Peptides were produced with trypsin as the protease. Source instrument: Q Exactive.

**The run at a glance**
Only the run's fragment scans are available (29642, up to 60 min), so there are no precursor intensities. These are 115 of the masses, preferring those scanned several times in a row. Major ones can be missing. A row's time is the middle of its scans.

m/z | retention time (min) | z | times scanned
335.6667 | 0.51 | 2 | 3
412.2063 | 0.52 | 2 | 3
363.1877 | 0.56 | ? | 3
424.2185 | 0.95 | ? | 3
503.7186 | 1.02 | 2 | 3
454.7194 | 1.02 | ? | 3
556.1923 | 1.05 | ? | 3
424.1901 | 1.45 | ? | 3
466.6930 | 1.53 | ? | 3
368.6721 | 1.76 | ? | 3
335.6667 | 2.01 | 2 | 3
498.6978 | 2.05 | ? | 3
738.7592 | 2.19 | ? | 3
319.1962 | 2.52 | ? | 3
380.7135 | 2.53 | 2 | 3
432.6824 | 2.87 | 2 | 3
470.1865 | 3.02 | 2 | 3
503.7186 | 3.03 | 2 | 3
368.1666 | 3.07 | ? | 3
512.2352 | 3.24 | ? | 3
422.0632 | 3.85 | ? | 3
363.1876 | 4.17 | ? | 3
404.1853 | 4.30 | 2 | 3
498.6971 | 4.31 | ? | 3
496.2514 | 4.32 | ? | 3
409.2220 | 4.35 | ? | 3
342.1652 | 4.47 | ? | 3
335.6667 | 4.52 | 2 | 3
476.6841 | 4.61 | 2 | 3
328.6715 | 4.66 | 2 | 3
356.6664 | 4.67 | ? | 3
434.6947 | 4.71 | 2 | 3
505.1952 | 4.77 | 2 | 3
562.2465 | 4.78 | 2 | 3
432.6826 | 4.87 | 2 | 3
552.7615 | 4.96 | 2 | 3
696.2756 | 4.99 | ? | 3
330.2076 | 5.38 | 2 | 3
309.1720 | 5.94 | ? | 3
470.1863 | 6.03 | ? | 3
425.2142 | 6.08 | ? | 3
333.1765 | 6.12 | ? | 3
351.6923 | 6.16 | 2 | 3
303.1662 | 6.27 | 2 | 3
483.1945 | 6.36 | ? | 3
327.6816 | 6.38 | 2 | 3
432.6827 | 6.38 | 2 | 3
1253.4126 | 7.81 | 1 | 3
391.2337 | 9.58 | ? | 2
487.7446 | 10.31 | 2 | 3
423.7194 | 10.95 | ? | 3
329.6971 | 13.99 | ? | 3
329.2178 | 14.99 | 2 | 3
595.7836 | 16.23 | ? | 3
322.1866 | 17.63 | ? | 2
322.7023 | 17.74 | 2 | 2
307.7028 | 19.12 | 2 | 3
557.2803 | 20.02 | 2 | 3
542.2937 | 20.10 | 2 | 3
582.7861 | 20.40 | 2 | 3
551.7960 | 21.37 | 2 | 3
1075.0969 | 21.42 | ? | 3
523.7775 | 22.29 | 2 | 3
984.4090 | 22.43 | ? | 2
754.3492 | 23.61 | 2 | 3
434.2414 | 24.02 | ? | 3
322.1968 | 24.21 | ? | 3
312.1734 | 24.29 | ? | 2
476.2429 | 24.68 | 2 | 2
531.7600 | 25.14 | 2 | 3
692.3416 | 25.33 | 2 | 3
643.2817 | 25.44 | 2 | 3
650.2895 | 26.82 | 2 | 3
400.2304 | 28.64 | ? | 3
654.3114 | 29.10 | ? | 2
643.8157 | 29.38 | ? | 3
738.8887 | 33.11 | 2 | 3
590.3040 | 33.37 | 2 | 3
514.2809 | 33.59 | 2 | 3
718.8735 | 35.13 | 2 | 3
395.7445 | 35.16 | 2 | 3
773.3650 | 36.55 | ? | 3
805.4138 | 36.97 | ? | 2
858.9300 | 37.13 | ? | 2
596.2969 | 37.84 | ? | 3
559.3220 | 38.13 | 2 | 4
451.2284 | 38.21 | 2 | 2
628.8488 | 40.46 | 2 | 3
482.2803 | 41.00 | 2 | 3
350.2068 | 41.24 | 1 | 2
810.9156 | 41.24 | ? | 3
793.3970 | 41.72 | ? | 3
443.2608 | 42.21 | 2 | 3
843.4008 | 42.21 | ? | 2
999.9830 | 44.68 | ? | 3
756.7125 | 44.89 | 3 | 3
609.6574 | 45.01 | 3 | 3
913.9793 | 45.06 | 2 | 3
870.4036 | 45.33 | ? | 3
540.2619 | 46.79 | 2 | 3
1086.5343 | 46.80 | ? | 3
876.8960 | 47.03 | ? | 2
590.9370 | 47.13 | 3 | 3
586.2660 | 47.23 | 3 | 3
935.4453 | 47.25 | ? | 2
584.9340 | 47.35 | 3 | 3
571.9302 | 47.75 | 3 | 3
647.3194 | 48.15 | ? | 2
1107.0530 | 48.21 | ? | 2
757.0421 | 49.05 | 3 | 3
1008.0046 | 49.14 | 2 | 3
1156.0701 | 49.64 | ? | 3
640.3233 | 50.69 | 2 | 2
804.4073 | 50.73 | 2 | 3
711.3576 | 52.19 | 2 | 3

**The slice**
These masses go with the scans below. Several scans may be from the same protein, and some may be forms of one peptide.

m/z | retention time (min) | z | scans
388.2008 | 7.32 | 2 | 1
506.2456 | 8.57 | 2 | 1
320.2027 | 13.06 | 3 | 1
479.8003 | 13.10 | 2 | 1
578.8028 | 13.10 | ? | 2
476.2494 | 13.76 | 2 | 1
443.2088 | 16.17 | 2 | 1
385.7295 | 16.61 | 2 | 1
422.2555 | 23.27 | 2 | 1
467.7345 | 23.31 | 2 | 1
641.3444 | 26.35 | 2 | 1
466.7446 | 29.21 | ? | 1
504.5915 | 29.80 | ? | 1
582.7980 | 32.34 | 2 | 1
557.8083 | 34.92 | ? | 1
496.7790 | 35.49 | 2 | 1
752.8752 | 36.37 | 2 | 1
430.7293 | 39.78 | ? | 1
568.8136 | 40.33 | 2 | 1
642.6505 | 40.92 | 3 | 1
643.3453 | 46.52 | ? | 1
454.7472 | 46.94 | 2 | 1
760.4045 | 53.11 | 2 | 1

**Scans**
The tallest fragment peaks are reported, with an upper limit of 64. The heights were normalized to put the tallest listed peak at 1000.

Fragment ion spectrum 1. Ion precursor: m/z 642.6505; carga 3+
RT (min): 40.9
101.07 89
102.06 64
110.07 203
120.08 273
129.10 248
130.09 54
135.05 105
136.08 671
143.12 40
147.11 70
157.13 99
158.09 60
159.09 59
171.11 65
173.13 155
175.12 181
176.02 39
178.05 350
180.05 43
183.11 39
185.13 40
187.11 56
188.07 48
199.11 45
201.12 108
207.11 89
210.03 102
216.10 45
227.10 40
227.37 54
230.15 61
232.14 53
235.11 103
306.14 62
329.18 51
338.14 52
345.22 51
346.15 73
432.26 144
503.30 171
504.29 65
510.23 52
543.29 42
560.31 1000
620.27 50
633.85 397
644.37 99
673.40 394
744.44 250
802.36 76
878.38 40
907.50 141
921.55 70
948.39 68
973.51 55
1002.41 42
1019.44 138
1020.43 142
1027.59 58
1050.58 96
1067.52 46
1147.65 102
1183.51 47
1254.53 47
Suggested sequence: FKNDDEQAAYALGASLGR
Conf.: near certain, 99%
Not ruled out: none
Interpreted peaks: {"immonium Q": 101.07, "immonium E": 102.06, "immonium F": 120.08, "immonium Y": 136.08, "internal LG-CO": 143.12, "internal AL-CO": 157.13, "y1-NH3": 158.09, "internal LG": 171.11, "internal SL-CO": 173.13, "y1": 175.12, "internal SL-H2O": 183.11, "internal AL": 185.13, "internal SL": 201.12, "internal GAS": 216.10, "y2": 232.14, "internal AAY": 306.14, "y3": 345.22, "y4": 432.26, "y5": 503.30, "b9²⁺": 510.23, "y6-NH3": 543.29, "y6": 560.31, "b5": 620.27, "y7": 673.40, "y8": 744.44, "y9": 907.50, "b9-NH3": 1002.41, "b9": 1019.44}

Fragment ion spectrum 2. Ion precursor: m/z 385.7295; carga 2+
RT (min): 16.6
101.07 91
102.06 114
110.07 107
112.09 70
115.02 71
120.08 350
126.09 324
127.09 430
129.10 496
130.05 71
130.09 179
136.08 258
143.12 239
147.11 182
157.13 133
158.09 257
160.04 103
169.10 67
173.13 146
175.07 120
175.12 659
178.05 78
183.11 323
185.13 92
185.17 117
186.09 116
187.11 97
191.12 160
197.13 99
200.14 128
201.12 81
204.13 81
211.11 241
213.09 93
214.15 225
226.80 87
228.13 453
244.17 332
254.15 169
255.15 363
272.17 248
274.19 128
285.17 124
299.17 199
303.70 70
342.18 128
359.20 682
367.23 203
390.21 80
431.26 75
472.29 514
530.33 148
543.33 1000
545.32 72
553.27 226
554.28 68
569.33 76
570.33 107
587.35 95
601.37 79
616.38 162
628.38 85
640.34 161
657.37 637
Suggested sequence: LNAISPR
Conf.: near certain, 99%
Not ruled out: none
Interpreted peaks: {"immonium R-NH3": 112.09, "internal AI-CO": 157.13, "y1-NH3": 158.09, "internal IS-CO": 173.13, "y1": 175.12, "internal IS-H2O": 183.11, "internal AI": 185.13, "internal NA": 186.09, "a2": 200.14, "internal IS": 201.12, "b2-NH3": 211.11, "b2": 228.13, "y2-NH3": 255.15, "y2": 272.17, "b3": 299.17, "y3-NH3": 342.18, "y3": 359.20, "y4": 472.29, "y5": 543.33, "y6-NH3": 640.34, "y6": 657.37}

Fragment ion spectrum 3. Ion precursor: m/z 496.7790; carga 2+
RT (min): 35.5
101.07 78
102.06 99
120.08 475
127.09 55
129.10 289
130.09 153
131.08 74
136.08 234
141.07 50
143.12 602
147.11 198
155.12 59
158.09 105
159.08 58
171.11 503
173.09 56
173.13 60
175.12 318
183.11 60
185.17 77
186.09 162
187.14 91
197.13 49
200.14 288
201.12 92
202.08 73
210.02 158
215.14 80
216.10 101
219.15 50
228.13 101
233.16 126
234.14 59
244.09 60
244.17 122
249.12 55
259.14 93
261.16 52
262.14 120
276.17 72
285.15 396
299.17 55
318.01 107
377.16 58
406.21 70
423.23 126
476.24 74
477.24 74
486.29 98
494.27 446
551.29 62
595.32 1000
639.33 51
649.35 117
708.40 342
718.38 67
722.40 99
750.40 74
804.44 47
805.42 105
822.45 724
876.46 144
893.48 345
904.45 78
Suggested sequence: VANLTAFTR
Conf.: near certain, 99%
Not ruled out: none
Interpreted peaks: {"immonium F": 120.08, "a2": 143.12, "y1-NH3": 158.09, "b2": 171.11, "internal TA": 173.09, "y1": 175.12, "internal AN": 186.09, "internal LT-CO": 187.14, "internal LT-H2O": 197.13, "internal NL-CO": 200.14, "internal LT": 215.14, "internal NL": 228.13, "internal FT": 249.12, "y2-NH3": 259.14, "y2": 276.17, "b3": 285.15, "internal ANL": 299.17, "y3-NH3": 406.21, "y3": 423.23, "y4": 494.27, "y5": 595.32, "y6": 708.40, "y7-H2O": 804.44, "y7-NH3": 805.42, "y7": 822.45, "y8-NH3": 876.46, "y8": 893.48}

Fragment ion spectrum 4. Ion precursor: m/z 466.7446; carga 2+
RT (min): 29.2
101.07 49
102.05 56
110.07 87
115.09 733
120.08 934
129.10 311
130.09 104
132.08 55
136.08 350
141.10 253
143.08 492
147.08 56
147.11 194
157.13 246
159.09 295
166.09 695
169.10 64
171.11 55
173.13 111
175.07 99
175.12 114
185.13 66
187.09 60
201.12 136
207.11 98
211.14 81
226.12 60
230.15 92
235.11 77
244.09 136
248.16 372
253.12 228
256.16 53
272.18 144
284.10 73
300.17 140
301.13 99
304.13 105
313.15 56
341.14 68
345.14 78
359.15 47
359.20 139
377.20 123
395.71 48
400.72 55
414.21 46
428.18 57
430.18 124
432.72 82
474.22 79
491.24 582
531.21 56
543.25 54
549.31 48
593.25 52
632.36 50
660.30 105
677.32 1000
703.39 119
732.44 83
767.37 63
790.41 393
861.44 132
Suggested sequence: AALWNETK
Conf.: near certain, 99%
Not ruled out: none
Interpreted peaks: {"immonium E": 102.05, "a2": 115.09, "y1-H2O": 129.10, "y1-NH3": 130.09, "b2": 143.08, "y1": 147.11, "internal AL-CO": 157.13, "immonium W": 159.09, "internal AL": 185.13, "y2-H2O": 230.15, "internal NE": 244.09, "y2": 248.16, "b3": 256.16, "internal LW-CO": 272.18, "internal LW": 300.17, "internal WN": 301.13, "internal NET": 345.14, "y3-H2O": 359.20, "y3": 377.20, "y6²⁺": 395.71, "internal LWN": 414.21, "y4-NH3": 474.22, "y4": 491.24, "internal WNET": 531.21, "internal LWNE": 543.25, "y5-NH3": 660.30, "y5": 677.32, "y6": 790.41, "y7": 861.44}

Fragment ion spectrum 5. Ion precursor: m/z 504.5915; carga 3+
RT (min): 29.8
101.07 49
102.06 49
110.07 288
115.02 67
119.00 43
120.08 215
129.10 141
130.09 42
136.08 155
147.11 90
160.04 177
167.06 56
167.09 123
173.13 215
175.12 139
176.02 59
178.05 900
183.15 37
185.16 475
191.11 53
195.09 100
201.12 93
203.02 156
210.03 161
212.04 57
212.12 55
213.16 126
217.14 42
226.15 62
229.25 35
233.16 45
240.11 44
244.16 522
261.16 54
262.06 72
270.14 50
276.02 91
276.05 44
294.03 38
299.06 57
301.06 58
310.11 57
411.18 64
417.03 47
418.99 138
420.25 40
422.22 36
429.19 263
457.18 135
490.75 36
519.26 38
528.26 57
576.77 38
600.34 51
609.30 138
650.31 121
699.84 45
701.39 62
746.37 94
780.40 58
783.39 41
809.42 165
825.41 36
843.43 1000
Suggested sequence: IVFDGHPSQLNER
Conf.: near certain, 99%
Not ruled out: none
Interpreted peaks: {"immonium Q": 101.07, "immonium E": 102.06, "immonium H": 110.07, "immonium F": 120.08, "y1": 175.12, "a2": 185.16, "b2": 213.16, "internal DGH": 310.11, "y7²⁺": 422.22, "internal FDGH": 457.18, "y8²⁺": 490.75, "y9²⁺": 519.26, "y10²⁺": 576.77, "y11²⁺": 650.31, "y12²⁺": 699.84, "y6": 746.37, "y7-H2O": 825.41, "y7": 843.43}

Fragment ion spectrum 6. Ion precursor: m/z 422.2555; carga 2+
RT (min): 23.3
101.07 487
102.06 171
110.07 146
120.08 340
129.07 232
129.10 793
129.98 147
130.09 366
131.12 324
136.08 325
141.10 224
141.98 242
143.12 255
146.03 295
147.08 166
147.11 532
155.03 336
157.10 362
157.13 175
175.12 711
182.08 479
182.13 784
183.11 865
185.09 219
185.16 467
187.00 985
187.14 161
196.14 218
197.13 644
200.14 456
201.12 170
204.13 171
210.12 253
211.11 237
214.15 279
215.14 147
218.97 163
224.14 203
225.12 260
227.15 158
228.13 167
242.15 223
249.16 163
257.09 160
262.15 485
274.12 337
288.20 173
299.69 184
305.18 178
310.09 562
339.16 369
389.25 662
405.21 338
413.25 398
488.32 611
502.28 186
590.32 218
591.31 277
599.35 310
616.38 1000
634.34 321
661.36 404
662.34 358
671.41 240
Suggested sequence: QVQVTLR
Conf.: near certain, 98%
Not ruled out: none
Interpreted peaks: {"a1": 101.07, "y1": 175.12, "a2": 200.14, "b2-H2O": 210.12, "b2-NH3": 211.11, "b2": 228.13, "y2": 288.20, "y5-H2O²⁺": 299.69, "b3-NH3": 339.16, "y3": 389.25, "parent-H2O²⁺": 413.25, "y4": 488.32, "y5-NH3": 599.35, "y5": 616.38}

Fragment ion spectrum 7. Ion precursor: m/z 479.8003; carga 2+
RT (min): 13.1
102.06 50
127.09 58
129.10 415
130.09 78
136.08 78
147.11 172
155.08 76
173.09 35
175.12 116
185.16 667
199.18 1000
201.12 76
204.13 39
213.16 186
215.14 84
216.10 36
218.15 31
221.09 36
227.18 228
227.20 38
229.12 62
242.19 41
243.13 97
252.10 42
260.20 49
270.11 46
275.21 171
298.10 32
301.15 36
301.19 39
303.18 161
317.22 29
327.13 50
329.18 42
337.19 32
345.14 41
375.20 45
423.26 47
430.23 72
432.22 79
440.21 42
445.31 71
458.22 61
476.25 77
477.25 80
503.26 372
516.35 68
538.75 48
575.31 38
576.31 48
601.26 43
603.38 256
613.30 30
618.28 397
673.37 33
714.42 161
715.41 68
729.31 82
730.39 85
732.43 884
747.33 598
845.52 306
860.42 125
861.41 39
Suggested sequence: IIESAGLKK
Conf.: near certain, 99%
Not ruled out: none
Interpreted peaks: {"immonium E": 102.06, "y1-H2O": 129.10, "y1-NH3": 130.09, "y1": 147.11, "a2": 199.18, "internal IE-CO": 215.14, "internal SAG": 216.10, "b2": 227.18, "internal LK": 242.19, "internal IE": 243.13, "y2": 275.21, "internal SAGL": 329.18, "internal ESAG": 345.14, "y8²⁺": 423.26, "y4": 445.31, "y5": 516.35, "y6": 603.38, "y7-H2O": 714.42, "y7": 732.43}

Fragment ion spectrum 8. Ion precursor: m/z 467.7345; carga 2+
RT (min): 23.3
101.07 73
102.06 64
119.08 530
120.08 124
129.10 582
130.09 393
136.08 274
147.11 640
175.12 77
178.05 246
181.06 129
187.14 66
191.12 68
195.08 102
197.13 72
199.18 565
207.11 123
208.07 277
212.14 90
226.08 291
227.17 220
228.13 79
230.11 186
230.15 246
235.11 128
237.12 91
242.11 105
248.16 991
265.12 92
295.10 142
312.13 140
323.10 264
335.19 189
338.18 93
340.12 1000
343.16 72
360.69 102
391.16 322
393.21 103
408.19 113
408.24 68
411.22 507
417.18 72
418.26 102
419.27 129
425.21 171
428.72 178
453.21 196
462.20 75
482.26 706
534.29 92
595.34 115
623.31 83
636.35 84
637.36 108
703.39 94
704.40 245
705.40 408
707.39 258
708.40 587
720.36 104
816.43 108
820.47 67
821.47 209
Suggested sequence: [Gln->pyro-Glu]-QNNLAYTK
Conf.: near certain, 99%
Not ruled out: none
Interpreted peaks: {"immonium Q": 101.07, "y1-H2O": 129.10, "y1-NH3": 130.09, "immonium Y": 136.08, "y1": 147.11, "internal AY-CO": 207.11, "b2-H2O": 208.07, "b2": 226.08, "internal NL": 228.13, "y2-H2O": 230.15, "internal AY": 235.11, "internal YT-CO": 237.12, "y2": 248.16, "internal YT": 265.12, "a3": 312.13, "b3-NH3": 323.10, "b3": 340.12, "y3-H2O": 393.21, "y3": 411.22, "a4": 425.21, "b4": 453.21, "y4": 482.26, "y5": 595.34}

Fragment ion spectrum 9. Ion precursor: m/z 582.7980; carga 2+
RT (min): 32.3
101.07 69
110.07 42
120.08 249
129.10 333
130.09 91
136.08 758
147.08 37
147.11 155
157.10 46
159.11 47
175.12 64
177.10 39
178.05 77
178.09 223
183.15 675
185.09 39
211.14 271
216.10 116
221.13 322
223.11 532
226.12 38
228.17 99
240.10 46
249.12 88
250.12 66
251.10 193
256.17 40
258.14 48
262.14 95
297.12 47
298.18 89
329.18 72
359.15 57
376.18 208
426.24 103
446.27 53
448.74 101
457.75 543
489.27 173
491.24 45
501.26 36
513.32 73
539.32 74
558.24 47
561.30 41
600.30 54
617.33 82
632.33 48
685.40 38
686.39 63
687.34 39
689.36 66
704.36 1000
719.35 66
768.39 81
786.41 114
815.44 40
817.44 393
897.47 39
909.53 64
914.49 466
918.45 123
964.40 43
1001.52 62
Suggested sequence: YSPLSQINDK
Conf.: near certain, 99%
Not ruled out: none
Interpreted peaks: {"immonium Q": 101.07, "y1-H2O": 129.10, "y1-NH3": 130.09, "immonium Y": 136.08, "y1": 147.11, "internal SP-CO": 157.10, "internal PL-CO": 183.15, "internal SP": 185.09, "internal PL": 211.14, "internal SQ": 216.10, "a2": 223.11, "b2": 251.10, "y2": 262.14, "internal SPL": 298.18, "internal LSQ": 329.18, "y3-NH3": 359.15, "y3": 376.18, "internal PLSQ": 426.24, "y8-H2O²⁺": 448.74, "y8²⁺": 457.75, "y4": 489.27, "y9²⁺": 501.26, "internal PLSQI": 539.32, "y5-NH3": 600.30, "y5": 617.33, "y6": 704.36, "y7": 817.44, "y8-NH3": 897.47, "y8": 914.49, "y9": 1001.52}

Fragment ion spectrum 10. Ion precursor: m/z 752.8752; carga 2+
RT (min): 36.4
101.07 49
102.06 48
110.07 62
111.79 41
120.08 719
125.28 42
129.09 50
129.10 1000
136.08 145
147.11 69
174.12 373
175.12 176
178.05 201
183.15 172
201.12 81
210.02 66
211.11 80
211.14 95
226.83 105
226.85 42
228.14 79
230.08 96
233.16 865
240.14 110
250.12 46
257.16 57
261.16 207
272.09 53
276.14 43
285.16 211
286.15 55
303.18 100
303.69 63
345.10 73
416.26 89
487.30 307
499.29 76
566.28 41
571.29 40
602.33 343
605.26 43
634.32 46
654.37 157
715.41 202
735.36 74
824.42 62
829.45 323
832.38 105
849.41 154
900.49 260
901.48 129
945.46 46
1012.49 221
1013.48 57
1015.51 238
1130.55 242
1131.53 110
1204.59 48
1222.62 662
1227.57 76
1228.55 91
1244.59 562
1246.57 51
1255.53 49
Suggested sequence: FINDDANIDAIQR
Conf.: near certain, 99%
Not ruled out: none
Interpreted peaks: {"immonium Q": 101.07, "immonium F": 120.08, "y1": 175.12, "internal IN": 228.14, "internal ND": 230.08, "a2": 233.16, "b2": 261.16, "y2-NH3": 286.15, "y2": 303.18, "internal NDD": 345.10, "y3": 416.26, "y4": 487.30, "y5": 602.33, "b5": 605.26, "y6": 715.41, "y7": 829.45, "y8": 900.49, "y9": 1015.51, "y10": 1130.55, "y11-NH3": 1227.57, "y11": 1244.59}

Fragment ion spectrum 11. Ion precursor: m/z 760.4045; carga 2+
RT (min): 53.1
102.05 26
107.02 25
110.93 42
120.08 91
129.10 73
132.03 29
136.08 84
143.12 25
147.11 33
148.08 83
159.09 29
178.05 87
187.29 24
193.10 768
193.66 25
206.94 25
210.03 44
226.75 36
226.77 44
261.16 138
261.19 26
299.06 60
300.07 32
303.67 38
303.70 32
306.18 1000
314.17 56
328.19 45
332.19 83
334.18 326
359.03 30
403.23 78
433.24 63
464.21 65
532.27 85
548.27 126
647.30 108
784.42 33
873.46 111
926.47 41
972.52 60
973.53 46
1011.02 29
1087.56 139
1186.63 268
Suggested sequence: [Carbamidomethyl]-YLVDVILDEAANK
Conf.: likely, 70%
Not ruled out: none
Interpreted peaks: {"immonium E": 102.05, "y1-H2O": 129.10, "immonium Y": 136.08, "y1": 147.11, "a1": 193.10, "y2": 261.16, "a2": 306.18, "internal VDV": 314.17, "internal LVD": 328.19, "y3": 332.19, "b2": 334.18, "y4": 403.23, "b3": 433.24, "y5": 532.27, "b4": 548.27, "y6": 647.30, "y8": 873.46, "y10": 1087.56, "y11": 1186.63}

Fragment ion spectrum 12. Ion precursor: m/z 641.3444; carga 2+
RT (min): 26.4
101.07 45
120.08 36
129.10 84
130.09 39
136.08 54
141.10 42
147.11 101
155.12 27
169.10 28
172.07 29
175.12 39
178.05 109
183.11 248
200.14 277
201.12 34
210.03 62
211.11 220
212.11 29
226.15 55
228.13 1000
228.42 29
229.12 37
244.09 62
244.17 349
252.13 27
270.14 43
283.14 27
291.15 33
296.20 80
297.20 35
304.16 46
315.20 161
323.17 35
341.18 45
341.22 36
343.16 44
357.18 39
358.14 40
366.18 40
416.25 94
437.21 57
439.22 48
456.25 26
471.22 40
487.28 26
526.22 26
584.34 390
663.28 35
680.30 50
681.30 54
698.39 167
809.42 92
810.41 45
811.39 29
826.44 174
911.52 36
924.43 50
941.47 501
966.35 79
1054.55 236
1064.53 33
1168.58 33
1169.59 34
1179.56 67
Suggested sequence: LNIDQNPATAPK
Conf.: near certain, 99%
Not ruled out: none
Interpreted peaks: {"immonium Q": 101.07, "y1-H2O": 129.10, "y1-NH3": 130.09, "internal PA-CO": 141.10, "y1": 147.11, "internal PA": 169.10, "a2": 200.14, "internal ID-CO": 201.12, "b2-NH3": 211.11, "y2-H2O": 226.15, "b2": 228.13, "internal ID": 229.12, "internal DQ": 244.09, "y2": 244.17, "internal PAT-H2O": 252.13, "internal PAT": 270.14, "internal NPA": 283.14, "y3": 315.20, "y7-NH3²⁺": 341.18, "b3": 341.22, "internal NID": 343.16, "internal IDQ": 357.18, "internal DQN": 358.14, "y4": 416.25, "b4-NH3": 439.22, "b4": 456.25, "internal NIDQ": 471.22, "y5": 487.28, "y6": 584.34, "y8-NH3": 809.42, "y8": 826.44, "y9": 941.47, "y10": 1054.55}

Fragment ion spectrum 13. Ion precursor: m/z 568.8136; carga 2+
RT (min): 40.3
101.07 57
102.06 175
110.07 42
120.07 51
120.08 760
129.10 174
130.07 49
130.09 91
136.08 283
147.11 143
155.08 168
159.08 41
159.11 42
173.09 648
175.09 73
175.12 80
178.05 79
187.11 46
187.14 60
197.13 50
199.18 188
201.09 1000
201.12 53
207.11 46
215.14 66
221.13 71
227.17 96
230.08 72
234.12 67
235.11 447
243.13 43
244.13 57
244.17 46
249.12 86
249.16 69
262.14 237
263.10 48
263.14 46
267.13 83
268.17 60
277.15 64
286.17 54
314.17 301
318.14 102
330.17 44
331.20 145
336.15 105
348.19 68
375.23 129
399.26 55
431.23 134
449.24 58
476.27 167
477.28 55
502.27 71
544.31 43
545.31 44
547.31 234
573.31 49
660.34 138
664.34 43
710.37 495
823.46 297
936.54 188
Suggested sequence: AELLYATIDK
Conf.: near certain, 99%
Not ruled out: none
Interpreted peaks: {"immonium E": 102.06, "y1-H2O": 129.10, "y1-NH3": 130.09, "immonium Y": 136.08, "y1": 147.11, "a2": 173.09, "internal TI-CO": 187.14, "internal TI-H2O": 197.13, "internal LL-CO": 199.18, "b2": 201.09, "internal YA-CO": 207.11, "internal TI": 215.14, "internal LL": 227.17, "internal YA": 235.11, "internal EL": 243.13, "y2-H2O": 244.13, "internal LY-CO": 249.16, "y2": 262.14, "internal LY": 277.15, "a3": 286.17, "b3": 314.17, "internal YAT-H2O": 318.14, "internal YAT": 336.15, "internal LYA": 348.19, "y3": 375.23, "internal LYAT": 449.24, "y4": 476.27, "y5": 547.31, "y6": 710.37, "y7": 823.46, "y8": 936.54}

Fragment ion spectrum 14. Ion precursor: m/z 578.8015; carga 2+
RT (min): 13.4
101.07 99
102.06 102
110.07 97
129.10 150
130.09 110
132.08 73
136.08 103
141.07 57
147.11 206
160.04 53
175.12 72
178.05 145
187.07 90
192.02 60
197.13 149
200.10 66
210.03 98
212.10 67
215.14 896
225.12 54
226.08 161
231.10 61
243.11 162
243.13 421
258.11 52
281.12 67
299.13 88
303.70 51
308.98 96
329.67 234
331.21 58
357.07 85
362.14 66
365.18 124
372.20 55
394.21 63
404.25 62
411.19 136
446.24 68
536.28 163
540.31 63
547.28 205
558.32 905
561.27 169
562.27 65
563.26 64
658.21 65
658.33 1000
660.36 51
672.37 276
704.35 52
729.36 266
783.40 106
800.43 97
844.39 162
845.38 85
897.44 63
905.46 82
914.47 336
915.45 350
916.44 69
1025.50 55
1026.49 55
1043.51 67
Suggested sequence: LENQNPGGSIK
Conf.: near certain, 99%
Not ruled out: none
Interpreted peaks: {"immonium Q": 101.07, "immonium E": 102.06, "y1-H2O": 129.10, "y1-NH3": 130.09, "y1": 147.11, "internal PGG": 212.10, "a2": 215.14, "b2-H2O": 225.12, "b2": 243.13, "internal PGGS": 299.13, "y4": 404.25, "y6-H2O": 540.31, "y6": 558.32, "y7": 672.37, "y8-NH3": 783.40, "y8": 800.43, "y9-NH3": 897.44, "y9": 914.47, "y10-H2O": 1025.50, "y10-NH3": 1026.49, "y10": 1043.51}

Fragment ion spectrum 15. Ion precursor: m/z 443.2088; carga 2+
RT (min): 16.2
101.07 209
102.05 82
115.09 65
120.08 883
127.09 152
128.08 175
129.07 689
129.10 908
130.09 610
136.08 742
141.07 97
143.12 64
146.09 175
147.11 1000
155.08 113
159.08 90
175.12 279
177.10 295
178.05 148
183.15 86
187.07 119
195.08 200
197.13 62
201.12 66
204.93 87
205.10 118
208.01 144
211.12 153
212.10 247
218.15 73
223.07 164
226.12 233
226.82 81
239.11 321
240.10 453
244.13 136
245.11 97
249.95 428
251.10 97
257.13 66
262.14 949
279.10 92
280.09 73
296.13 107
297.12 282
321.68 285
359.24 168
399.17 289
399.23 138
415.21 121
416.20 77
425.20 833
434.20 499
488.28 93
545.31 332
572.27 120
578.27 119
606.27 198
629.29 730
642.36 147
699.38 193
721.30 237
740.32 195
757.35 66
Suggested sequence: QQGFYDK
Conf.: near certain, 99%
Not ruled out: none
Interpreted peaks: {"a1": 101.07, "immonium F": 120.08, "y1-H2O": 129.10, "y1-NH3": 130.09, "immonium Y": 136.08, "y1": 147.11, "internal GF-CO": 177.10, "internal GF": 205.10, "b2-H2O": 239.11, "b2-NH3": 240.10, "y2-H2O": 244.13, "y2-NH3": 245.11, "internal YD-CO": 251.10, "b2": 257.13, "y2": 262.14, "internal YD": 279.10, "b3-H2O": 296.13, "b3-NH3": 297.12, "y3": 425.20, "parent-H2O²⁺": 434.20, "y4": 572.27, "b5-H2O": 606.27, "y5": 629.29, "b6-H2O": 721.30, "y6-NH3": 740.32, "y6": 757.35}

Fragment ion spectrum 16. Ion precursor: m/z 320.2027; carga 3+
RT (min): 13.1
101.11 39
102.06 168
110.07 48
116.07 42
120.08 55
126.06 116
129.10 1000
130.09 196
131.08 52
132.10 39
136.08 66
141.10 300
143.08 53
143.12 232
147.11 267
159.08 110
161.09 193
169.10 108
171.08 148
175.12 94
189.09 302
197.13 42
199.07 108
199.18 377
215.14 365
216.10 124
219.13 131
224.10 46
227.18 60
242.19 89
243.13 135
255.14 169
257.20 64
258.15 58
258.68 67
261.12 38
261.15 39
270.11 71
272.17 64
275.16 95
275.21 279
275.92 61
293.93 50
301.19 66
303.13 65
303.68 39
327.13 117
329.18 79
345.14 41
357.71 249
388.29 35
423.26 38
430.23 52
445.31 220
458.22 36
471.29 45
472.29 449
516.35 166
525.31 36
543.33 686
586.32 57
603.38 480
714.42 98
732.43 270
The same neutral mass as scan 7, in a different charge state and at about the same time. Recurring here: that scan's b2, y1, y2, y4, y5, y6, y7 and y8²⁺.
Suggested sequence: IIESAGLKK
Conf.: near certain, 99%
Not ruled out: none
Interpreted peaks: {"immonium K": 101.11, "immonium E": 102.06, "y1-H2O": 129.10, "y1-NH3": 130.09, "y1": 147.11, "a2": 199.18, "internal SAG": 216.10, "b2": 227.18, "y2-H2O": 257.20, "y5²⁺": 258.68, "y2": 275.21, "internal SAGL": 329.18, "internal ESAG": 345.14, "y7-H2O²⁺": 357.71, "y3": 388.29, "y8²⁺": 423.26, "y4": 445.31, "y5": 516.35, "y6": 603.38, "y7-H2O": 714.42, "y7": 732.43}

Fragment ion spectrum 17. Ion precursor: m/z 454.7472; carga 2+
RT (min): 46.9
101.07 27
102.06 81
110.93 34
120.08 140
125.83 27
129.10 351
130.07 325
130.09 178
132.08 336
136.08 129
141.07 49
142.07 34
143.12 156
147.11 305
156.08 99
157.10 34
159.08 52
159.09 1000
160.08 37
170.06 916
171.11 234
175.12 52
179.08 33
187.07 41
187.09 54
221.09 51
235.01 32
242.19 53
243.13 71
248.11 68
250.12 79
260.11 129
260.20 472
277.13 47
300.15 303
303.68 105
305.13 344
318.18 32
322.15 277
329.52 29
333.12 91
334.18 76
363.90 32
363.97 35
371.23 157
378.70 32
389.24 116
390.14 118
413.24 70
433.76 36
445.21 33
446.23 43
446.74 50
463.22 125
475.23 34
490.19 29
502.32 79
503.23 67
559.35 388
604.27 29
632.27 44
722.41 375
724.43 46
Suggested sequence: WYGLELK
Conf.: near certain, 99%
Not ruled out: none
Interpreted peaks: {"immonium E": 102.06, "y1-H2O": 129.10, "y1-NH3": 130.09, "immonium Y": 136.08, "y1": 147.11, "immonium W": 159.09, "y2-H2O": 242.19, "y2": 260.20, "internal GLE": 300.15, "a2": 322.15, "internal YGL": 334.18, "y3-H2O": 371.23, "y3": 389.24, "internal GLEL": 413.24, "parent-NH3²⁺": 446.23, "internal YGLE": 463.22, "y4": 502.32, "y5": 559.35, "y6": 722.41}

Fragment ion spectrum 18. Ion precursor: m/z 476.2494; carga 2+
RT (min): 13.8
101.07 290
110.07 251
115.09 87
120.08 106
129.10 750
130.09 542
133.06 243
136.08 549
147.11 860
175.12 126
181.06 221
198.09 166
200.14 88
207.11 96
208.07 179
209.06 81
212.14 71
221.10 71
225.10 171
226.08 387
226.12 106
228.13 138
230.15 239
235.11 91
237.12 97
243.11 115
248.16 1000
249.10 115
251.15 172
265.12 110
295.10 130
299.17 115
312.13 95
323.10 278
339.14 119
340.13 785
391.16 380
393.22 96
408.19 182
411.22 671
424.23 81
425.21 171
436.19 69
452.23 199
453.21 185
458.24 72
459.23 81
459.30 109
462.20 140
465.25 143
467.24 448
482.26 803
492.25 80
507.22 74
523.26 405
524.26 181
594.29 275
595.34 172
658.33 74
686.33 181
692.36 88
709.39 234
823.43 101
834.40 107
Against scan 8, the neutral mass is about 17.03 Da heavier. The peaks in common include scan 8's y1, y2, y3, y4 and y5. Shifted by that mass: scan 8's b2 to 243.11.
Suggested sequence: QNNLAYTK
Conf.: near certain, 99%
Not ruled out: none
Interpreted peaks: {"a1": 101.07, "y1-H2O": 129.10, "y1-NH3": 130.09, "immonium Y": 136.08, "y1": 147.11, "internal NL-CO": 200.14, "internal AY-CO": 207.11, "b2-H2O": 225.10, "b2-NH3": 226.08, "internal NL": 228.13, "y2-H2O": 230.15, "internal AY": 235.11, "internal YT-CO": 237.12, "b2": 243.11, "y2": 248.16, "internal YT": 265.12, "internal NLA": 299.17, "b3-H2O": 339.14, "b3-NH3": 340.13, "y3-H2O": 393.22, "y3": 411.22, "b4-H2O": 452.23, "b4-NH3": 453.21, "parent-H2O²⁺": 467.24, "y4": 482.26, "b5-H2O": 523.26, "y5": 595.34, "b6-H2O": 686.33, "y6-NH3": 692.36, "y6": 709.39, "y7": 823.43}

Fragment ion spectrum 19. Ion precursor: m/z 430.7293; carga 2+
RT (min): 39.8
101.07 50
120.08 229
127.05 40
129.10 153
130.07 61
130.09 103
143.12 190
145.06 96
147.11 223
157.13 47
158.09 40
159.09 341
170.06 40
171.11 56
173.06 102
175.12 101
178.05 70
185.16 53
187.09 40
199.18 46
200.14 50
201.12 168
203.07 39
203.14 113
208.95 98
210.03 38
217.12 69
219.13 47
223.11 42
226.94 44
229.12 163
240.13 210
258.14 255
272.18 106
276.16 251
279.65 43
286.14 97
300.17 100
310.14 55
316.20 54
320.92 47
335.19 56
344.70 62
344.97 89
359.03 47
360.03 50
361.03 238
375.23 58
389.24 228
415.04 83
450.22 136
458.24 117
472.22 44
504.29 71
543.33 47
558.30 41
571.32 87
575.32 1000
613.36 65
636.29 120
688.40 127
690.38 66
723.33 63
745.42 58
Suggested sequence: DGIWLEK
Conf.: near certain, 99%
Not ruled out: none
Interpreted peaks: {"y1-H2O": 129.10, "y1-NH3": 130.09, "internal GI-CO": 143.12, "a2": 145.06, "y1": 147.11, "immonium W": 159.09, "internal GI": 171.11, "b2": 173.06, "a3": 258.14, "y2": 276.16, "y4-NH3²⁺": 279.65, "b3": 286.14, "y5²⁺": 344.70, "y3": 389.24, "b4": 472.22, "y4-NH3": 558.30, "y4": 575.32, "y5": 688.40, "y6": 745.42}

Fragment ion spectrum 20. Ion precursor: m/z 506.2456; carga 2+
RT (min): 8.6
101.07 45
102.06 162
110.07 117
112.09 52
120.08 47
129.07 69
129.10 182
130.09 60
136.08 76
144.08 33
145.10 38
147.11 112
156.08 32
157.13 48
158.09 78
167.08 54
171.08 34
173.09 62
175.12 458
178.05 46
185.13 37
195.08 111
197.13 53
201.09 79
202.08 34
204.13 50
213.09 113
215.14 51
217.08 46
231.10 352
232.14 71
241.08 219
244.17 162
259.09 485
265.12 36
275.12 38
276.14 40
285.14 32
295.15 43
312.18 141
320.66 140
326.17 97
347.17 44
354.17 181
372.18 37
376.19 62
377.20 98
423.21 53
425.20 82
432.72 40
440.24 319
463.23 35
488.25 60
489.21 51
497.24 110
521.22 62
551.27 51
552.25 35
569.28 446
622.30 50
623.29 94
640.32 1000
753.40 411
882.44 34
Suggested sequence: EEIAEQHR
Conf.: near certain, 99%
Not ruled out: none
Interpreted peaks: {"immonium Q": 101.07, "a1": 102.06, "immonium H": 110.07, "immonium R-NH3": 112.09, "internal IA-CO": 157.13, "y1-NH3": 158.09, "internal AE-CO": 173.09, "y1": 175.12, "internal IA": 185.13, "internal AE": 201.09, "a2": 231.10, "b2-H2O": 241.08, "b2": 259.09, "y4-H2O²⁺": 276.14, "y4²⁺": 285.14, "y2-NH3": 295.15, "y2": 312.18, "y5²⁺": 320.66, "b3-H2O": 354.17, "b3": 372.18, "y6²⁺": 377.20, "y3-NH3": 423.21, "b4-H2O": 425.20, "y7-H2O²⁺": 432.72, "y3": 440.24, "parent-H2O²⁺": 497.24, "y4-H2O": 551.27, "y4-NH3": 552.25, "y4": 569.28, "y5-H2O": 622.30, "y5-NH3": 623.29, "y5": 640.32, "y6": 753.40, "y7": 882.44}

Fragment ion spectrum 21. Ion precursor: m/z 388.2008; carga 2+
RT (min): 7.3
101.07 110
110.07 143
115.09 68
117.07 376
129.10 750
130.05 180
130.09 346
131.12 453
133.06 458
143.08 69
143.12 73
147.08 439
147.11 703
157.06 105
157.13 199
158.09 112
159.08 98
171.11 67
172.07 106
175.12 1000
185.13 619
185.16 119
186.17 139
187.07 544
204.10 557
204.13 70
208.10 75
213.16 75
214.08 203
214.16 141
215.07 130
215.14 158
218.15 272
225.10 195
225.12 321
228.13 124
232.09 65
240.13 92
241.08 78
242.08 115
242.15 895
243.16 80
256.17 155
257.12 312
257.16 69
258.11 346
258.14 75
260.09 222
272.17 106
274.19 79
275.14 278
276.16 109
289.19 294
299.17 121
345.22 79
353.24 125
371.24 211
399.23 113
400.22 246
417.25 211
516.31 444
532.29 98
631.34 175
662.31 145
Suggested sequence: [Carbamidomethyl]-SDVQAAK
Conf.: likely, 80%
Not ruled out: SD[Carbamidomethyl]VQAAK, long shot, 5%
The site of the modification is ambiguous.
Interpreted peaks (top candidate): {"immonium Q": 101.07, "a1": 117.07, "y1-H2O": 129.10, "y1-NH3": 130.09, "y1": 147.11, "y2": 218.15, "a2": 232.09, "b2-H2O": 242.08, "b2": 260.09, "y3": 289.19, "internal VQA": 299.17, "y4-H2O": 399.23, "y4-NH3": 400.22, "y4": 417.25, "y5": 516.31, "y6": 631.34}

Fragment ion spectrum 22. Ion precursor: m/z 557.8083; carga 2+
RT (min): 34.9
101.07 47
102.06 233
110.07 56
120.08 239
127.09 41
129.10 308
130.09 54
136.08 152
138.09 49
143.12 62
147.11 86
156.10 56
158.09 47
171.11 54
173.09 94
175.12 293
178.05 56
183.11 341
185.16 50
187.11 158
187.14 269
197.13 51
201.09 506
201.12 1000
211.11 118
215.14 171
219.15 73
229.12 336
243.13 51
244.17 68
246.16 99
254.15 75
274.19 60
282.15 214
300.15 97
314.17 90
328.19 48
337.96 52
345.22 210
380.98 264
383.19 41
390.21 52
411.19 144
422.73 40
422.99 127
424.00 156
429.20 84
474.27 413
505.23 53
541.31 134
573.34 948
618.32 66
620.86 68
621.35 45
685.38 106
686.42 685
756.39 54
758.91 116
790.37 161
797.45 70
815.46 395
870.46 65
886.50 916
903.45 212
Suggested sequence: EVAEIVEVAR
Conf.: near certain, 99%
Not ruled out: none
Interpreted peaks: {"a1": 102.06, "internal VA-CO": 143.12, "y1-NH3": 158.09, "internal VA": 171.11, "internal AE-CO": 173.09, "y1": 175.12, "internal AE": 201.09, "a2": 201.12, "b2-H2O": 211.11, "internal EI-CO": 215.14, "b2": 229.12, "internal EI": 243.13, "y2": 246.16, "b3-H2O": 282.15, "b3": 300.15, "internal AEI": 314.17, "y3-NH3": 328.19, "y3": 345.22, "b4-H2O": 411.19, "b4": 429.20, "y4": 474.27, "y5": 573.34, "y6": 686.42, "y7-H2O": 797.45, "y7": 815.46, "y8": 886.50}

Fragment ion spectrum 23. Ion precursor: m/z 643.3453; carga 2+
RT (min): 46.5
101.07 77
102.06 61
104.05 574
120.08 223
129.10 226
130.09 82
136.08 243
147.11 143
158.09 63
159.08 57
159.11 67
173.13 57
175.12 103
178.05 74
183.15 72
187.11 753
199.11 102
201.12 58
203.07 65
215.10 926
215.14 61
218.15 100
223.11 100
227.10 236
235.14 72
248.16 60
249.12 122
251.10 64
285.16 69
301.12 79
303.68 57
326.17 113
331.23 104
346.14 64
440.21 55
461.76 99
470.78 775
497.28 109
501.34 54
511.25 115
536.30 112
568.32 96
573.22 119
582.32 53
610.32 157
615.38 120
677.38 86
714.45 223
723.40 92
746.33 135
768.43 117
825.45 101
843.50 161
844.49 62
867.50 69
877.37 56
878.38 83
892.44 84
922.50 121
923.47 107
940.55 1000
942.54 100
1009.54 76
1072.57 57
Suggested sequence: DVMPEVNAVLAK
Conf.: near certain, 99%
Not ruled out: none
Interpreted peaks: {"immonium E": 102.06, "immonium M": 104.05, "y1-H2O": 129.10, "y1-NH3": 130.09, "y1": 147.11, "a2": 187.11, "internal PE-CO": 199.11, "y2-NH3": 201.12, "b2": 215.10, "y2": 218.15, "internal PE": 227.10, "internal VNA": 285.16, "internal PEV": 326.17, "y3": 331.23, "b3": 346.14, "internal PEVN": 440.21, "y9²⁺": 470.78, "y5": 501.34, "internal PEVNA": 511.25, "y10²⁺": 536.30, "internal PEVNAV": 610.32, "y6": 615.38, "y7": 714.45, "y8": 843.50, "y9": 940.55}

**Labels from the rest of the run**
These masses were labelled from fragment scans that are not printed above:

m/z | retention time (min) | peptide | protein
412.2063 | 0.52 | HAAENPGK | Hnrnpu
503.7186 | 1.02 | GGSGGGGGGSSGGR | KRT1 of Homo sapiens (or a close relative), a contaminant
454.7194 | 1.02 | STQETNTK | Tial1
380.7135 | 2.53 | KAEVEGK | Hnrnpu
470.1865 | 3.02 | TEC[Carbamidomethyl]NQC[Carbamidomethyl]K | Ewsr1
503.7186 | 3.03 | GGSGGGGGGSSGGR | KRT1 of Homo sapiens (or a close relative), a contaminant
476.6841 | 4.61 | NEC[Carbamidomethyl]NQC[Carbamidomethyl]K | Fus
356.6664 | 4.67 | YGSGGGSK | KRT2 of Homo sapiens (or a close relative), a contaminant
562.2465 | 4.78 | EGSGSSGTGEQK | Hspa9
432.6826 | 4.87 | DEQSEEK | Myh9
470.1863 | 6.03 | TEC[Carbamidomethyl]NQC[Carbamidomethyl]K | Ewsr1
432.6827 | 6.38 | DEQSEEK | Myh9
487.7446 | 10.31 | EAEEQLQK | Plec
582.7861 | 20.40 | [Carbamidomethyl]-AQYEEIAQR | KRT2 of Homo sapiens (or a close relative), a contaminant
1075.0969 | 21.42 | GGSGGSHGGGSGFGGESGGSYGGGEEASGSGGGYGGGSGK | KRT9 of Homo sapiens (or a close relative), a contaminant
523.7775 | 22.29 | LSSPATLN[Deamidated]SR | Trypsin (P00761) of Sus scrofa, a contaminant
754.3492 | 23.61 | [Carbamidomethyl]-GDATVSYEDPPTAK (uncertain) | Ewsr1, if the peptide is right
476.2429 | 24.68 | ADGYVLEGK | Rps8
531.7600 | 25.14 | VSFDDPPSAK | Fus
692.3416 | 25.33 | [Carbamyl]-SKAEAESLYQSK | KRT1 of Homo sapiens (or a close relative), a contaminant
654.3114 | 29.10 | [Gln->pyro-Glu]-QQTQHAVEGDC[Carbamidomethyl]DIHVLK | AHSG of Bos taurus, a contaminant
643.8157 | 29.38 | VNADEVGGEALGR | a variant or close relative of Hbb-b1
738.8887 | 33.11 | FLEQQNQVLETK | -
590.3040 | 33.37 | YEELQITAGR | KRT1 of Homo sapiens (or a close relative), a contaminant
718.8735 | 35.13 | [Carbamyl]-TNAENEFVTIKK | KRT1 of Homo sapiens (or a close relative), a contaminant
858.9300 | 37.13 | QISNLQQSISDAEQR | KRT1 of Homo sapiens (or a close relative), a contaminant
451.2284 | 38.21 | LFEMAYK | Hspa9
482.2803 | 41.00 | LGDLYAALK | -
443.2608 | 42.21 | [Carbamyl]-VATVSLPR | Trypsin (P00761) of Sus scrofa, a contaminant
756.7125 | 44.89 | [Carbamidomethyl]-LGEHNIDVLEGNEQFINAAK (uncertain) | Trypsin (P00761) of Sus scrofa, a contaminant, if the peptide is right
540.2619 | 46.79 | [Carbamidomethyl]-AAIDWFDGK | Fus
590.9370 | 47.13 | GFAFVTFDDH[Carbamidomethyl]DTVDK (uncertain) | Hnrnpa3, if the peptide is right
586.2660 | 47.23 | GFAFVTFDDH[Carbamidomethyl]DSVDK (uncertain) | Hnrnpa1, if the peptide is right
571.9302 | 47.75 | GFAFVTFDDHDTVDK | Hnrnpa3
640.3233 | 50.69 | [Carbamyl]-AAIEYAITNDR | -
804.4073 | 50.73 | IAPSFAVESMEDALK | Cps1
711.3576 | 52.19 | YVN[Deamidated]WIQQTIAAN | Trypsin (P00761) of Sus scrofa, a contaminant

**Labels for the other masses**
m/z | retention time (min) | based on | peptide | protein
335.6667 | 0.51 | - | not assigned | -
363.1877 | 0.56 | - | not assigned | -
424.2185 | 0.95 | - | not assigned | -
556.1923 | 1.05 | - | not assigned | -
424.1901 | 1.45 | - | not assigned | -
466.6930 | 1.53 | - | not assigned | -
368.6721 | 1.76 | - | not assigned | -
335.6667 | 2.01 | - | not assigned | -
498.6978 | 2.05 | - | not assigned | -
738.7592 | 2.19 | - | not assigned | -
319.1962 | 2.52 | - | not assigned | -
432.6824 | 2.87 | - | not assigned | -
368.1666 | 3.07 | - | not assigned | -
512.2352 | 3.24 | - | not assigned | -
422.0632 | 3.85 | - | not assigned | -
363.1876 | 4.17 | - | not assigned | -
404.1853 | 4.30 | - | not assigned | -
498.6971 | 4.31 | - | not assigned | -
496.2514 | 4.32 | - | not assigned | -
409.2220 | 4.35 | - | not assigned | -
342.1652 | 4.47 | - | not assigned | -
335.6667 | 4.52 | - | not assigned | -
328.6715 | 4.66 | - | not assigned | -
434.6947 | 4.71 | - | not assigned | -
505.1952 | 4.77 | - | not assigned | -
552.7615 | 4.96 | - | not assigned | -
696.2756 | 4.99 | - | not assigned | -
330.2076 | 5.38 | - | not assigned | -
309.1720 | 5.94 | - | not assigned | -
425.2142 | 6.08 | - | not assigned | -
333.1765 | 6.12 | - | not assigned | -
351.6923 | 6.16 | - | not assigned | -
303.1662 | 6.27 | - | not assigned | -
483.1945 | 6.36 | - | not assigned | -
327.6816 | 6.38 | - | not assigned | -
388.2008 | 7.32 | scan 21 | [Carbamidomethyl]-SDVQAAK (site uncertain) | -
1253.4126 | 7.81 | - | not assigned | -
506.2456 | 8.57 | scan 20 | EEIAEQHR | -
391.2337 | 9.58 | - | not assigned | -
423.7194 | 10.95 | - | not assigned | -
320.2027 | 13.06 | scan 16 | IIESAGLKK | -
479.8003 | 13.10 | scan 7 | IIESAGLKK | -
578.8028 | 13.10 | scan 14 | LENQNPGGSIK | -
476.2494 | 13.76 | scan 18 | QNNLAYTK | -
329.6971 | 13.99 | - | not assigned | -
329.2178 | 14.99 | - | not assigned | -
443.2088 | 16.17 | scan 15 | QQGFYDK | -
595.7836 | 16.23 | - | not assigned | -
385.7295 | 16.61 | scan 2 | LNAISPR | -
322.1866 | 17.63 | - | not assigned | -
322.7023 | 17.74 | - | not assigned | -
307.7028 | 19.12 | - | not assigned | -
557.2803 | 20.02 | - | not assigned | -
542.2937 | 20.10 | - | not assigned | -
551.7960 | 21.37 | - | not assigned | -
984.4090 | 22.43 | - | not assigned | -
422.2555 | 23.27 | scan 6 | QVQVTLR | -
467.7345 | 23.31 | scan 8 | [Gln->pyro-Glu]-QNNLAYTK | -
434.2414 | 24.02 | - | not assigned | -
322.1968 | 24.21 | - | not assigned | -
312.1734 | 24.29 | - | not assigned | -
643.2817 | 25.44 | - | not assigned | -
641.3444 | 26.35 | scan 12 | LNIDQNPATAPK | -
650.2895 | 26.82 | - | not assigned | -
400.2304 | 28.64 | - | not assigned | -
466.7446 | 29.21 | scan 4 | AALWNETK | -
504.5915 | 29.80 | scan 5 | IVFDGHPSQLNER | -
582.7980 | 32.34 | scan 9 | YSPLSQINDK | -
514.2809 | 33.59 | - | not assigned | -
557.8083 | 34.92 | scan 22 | EVAEIVEVAR | -
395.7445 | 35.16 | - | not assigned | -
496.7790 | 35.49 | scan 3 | VANLTAFTR | -
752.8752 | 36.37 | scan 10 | FINDDANIDAIQR | -
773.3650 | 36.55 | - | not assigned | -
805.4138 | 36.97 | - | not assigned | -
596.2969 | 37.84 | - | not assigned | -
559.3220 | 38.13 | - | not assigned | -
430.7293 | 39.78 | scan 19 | DGIWLEK | -
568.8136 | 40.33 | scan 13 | AELLYATIDK | -
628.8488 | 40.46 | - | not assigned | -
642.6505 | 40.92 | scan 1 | FKNDDEQAAYALGASLGR | -
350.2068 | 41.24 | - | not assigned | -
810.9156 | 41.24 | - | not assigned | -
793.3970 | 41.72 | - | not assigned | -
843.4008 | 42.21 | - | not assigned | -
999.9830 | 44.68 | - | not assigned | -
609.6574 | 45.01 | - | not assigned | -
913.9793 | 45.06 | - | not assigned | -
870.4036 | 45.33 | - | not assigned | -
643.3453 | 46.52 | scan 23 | DVMPEVNAVLAK | -
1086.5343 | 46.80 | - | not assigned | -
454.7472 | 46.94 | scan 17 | WYGLELK | -
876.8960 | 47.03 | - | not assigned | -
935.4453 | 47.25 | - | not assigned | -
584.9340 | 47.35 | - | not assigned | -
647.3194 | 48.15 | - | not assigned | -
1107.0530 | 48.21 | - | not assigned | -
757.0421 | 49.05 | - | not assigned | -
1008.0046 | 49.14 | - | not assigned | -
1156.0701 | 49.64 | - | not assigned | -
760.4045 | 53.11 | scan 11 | [Carbamidomethyl]-YLVDVILDEAANK (uncertain) | -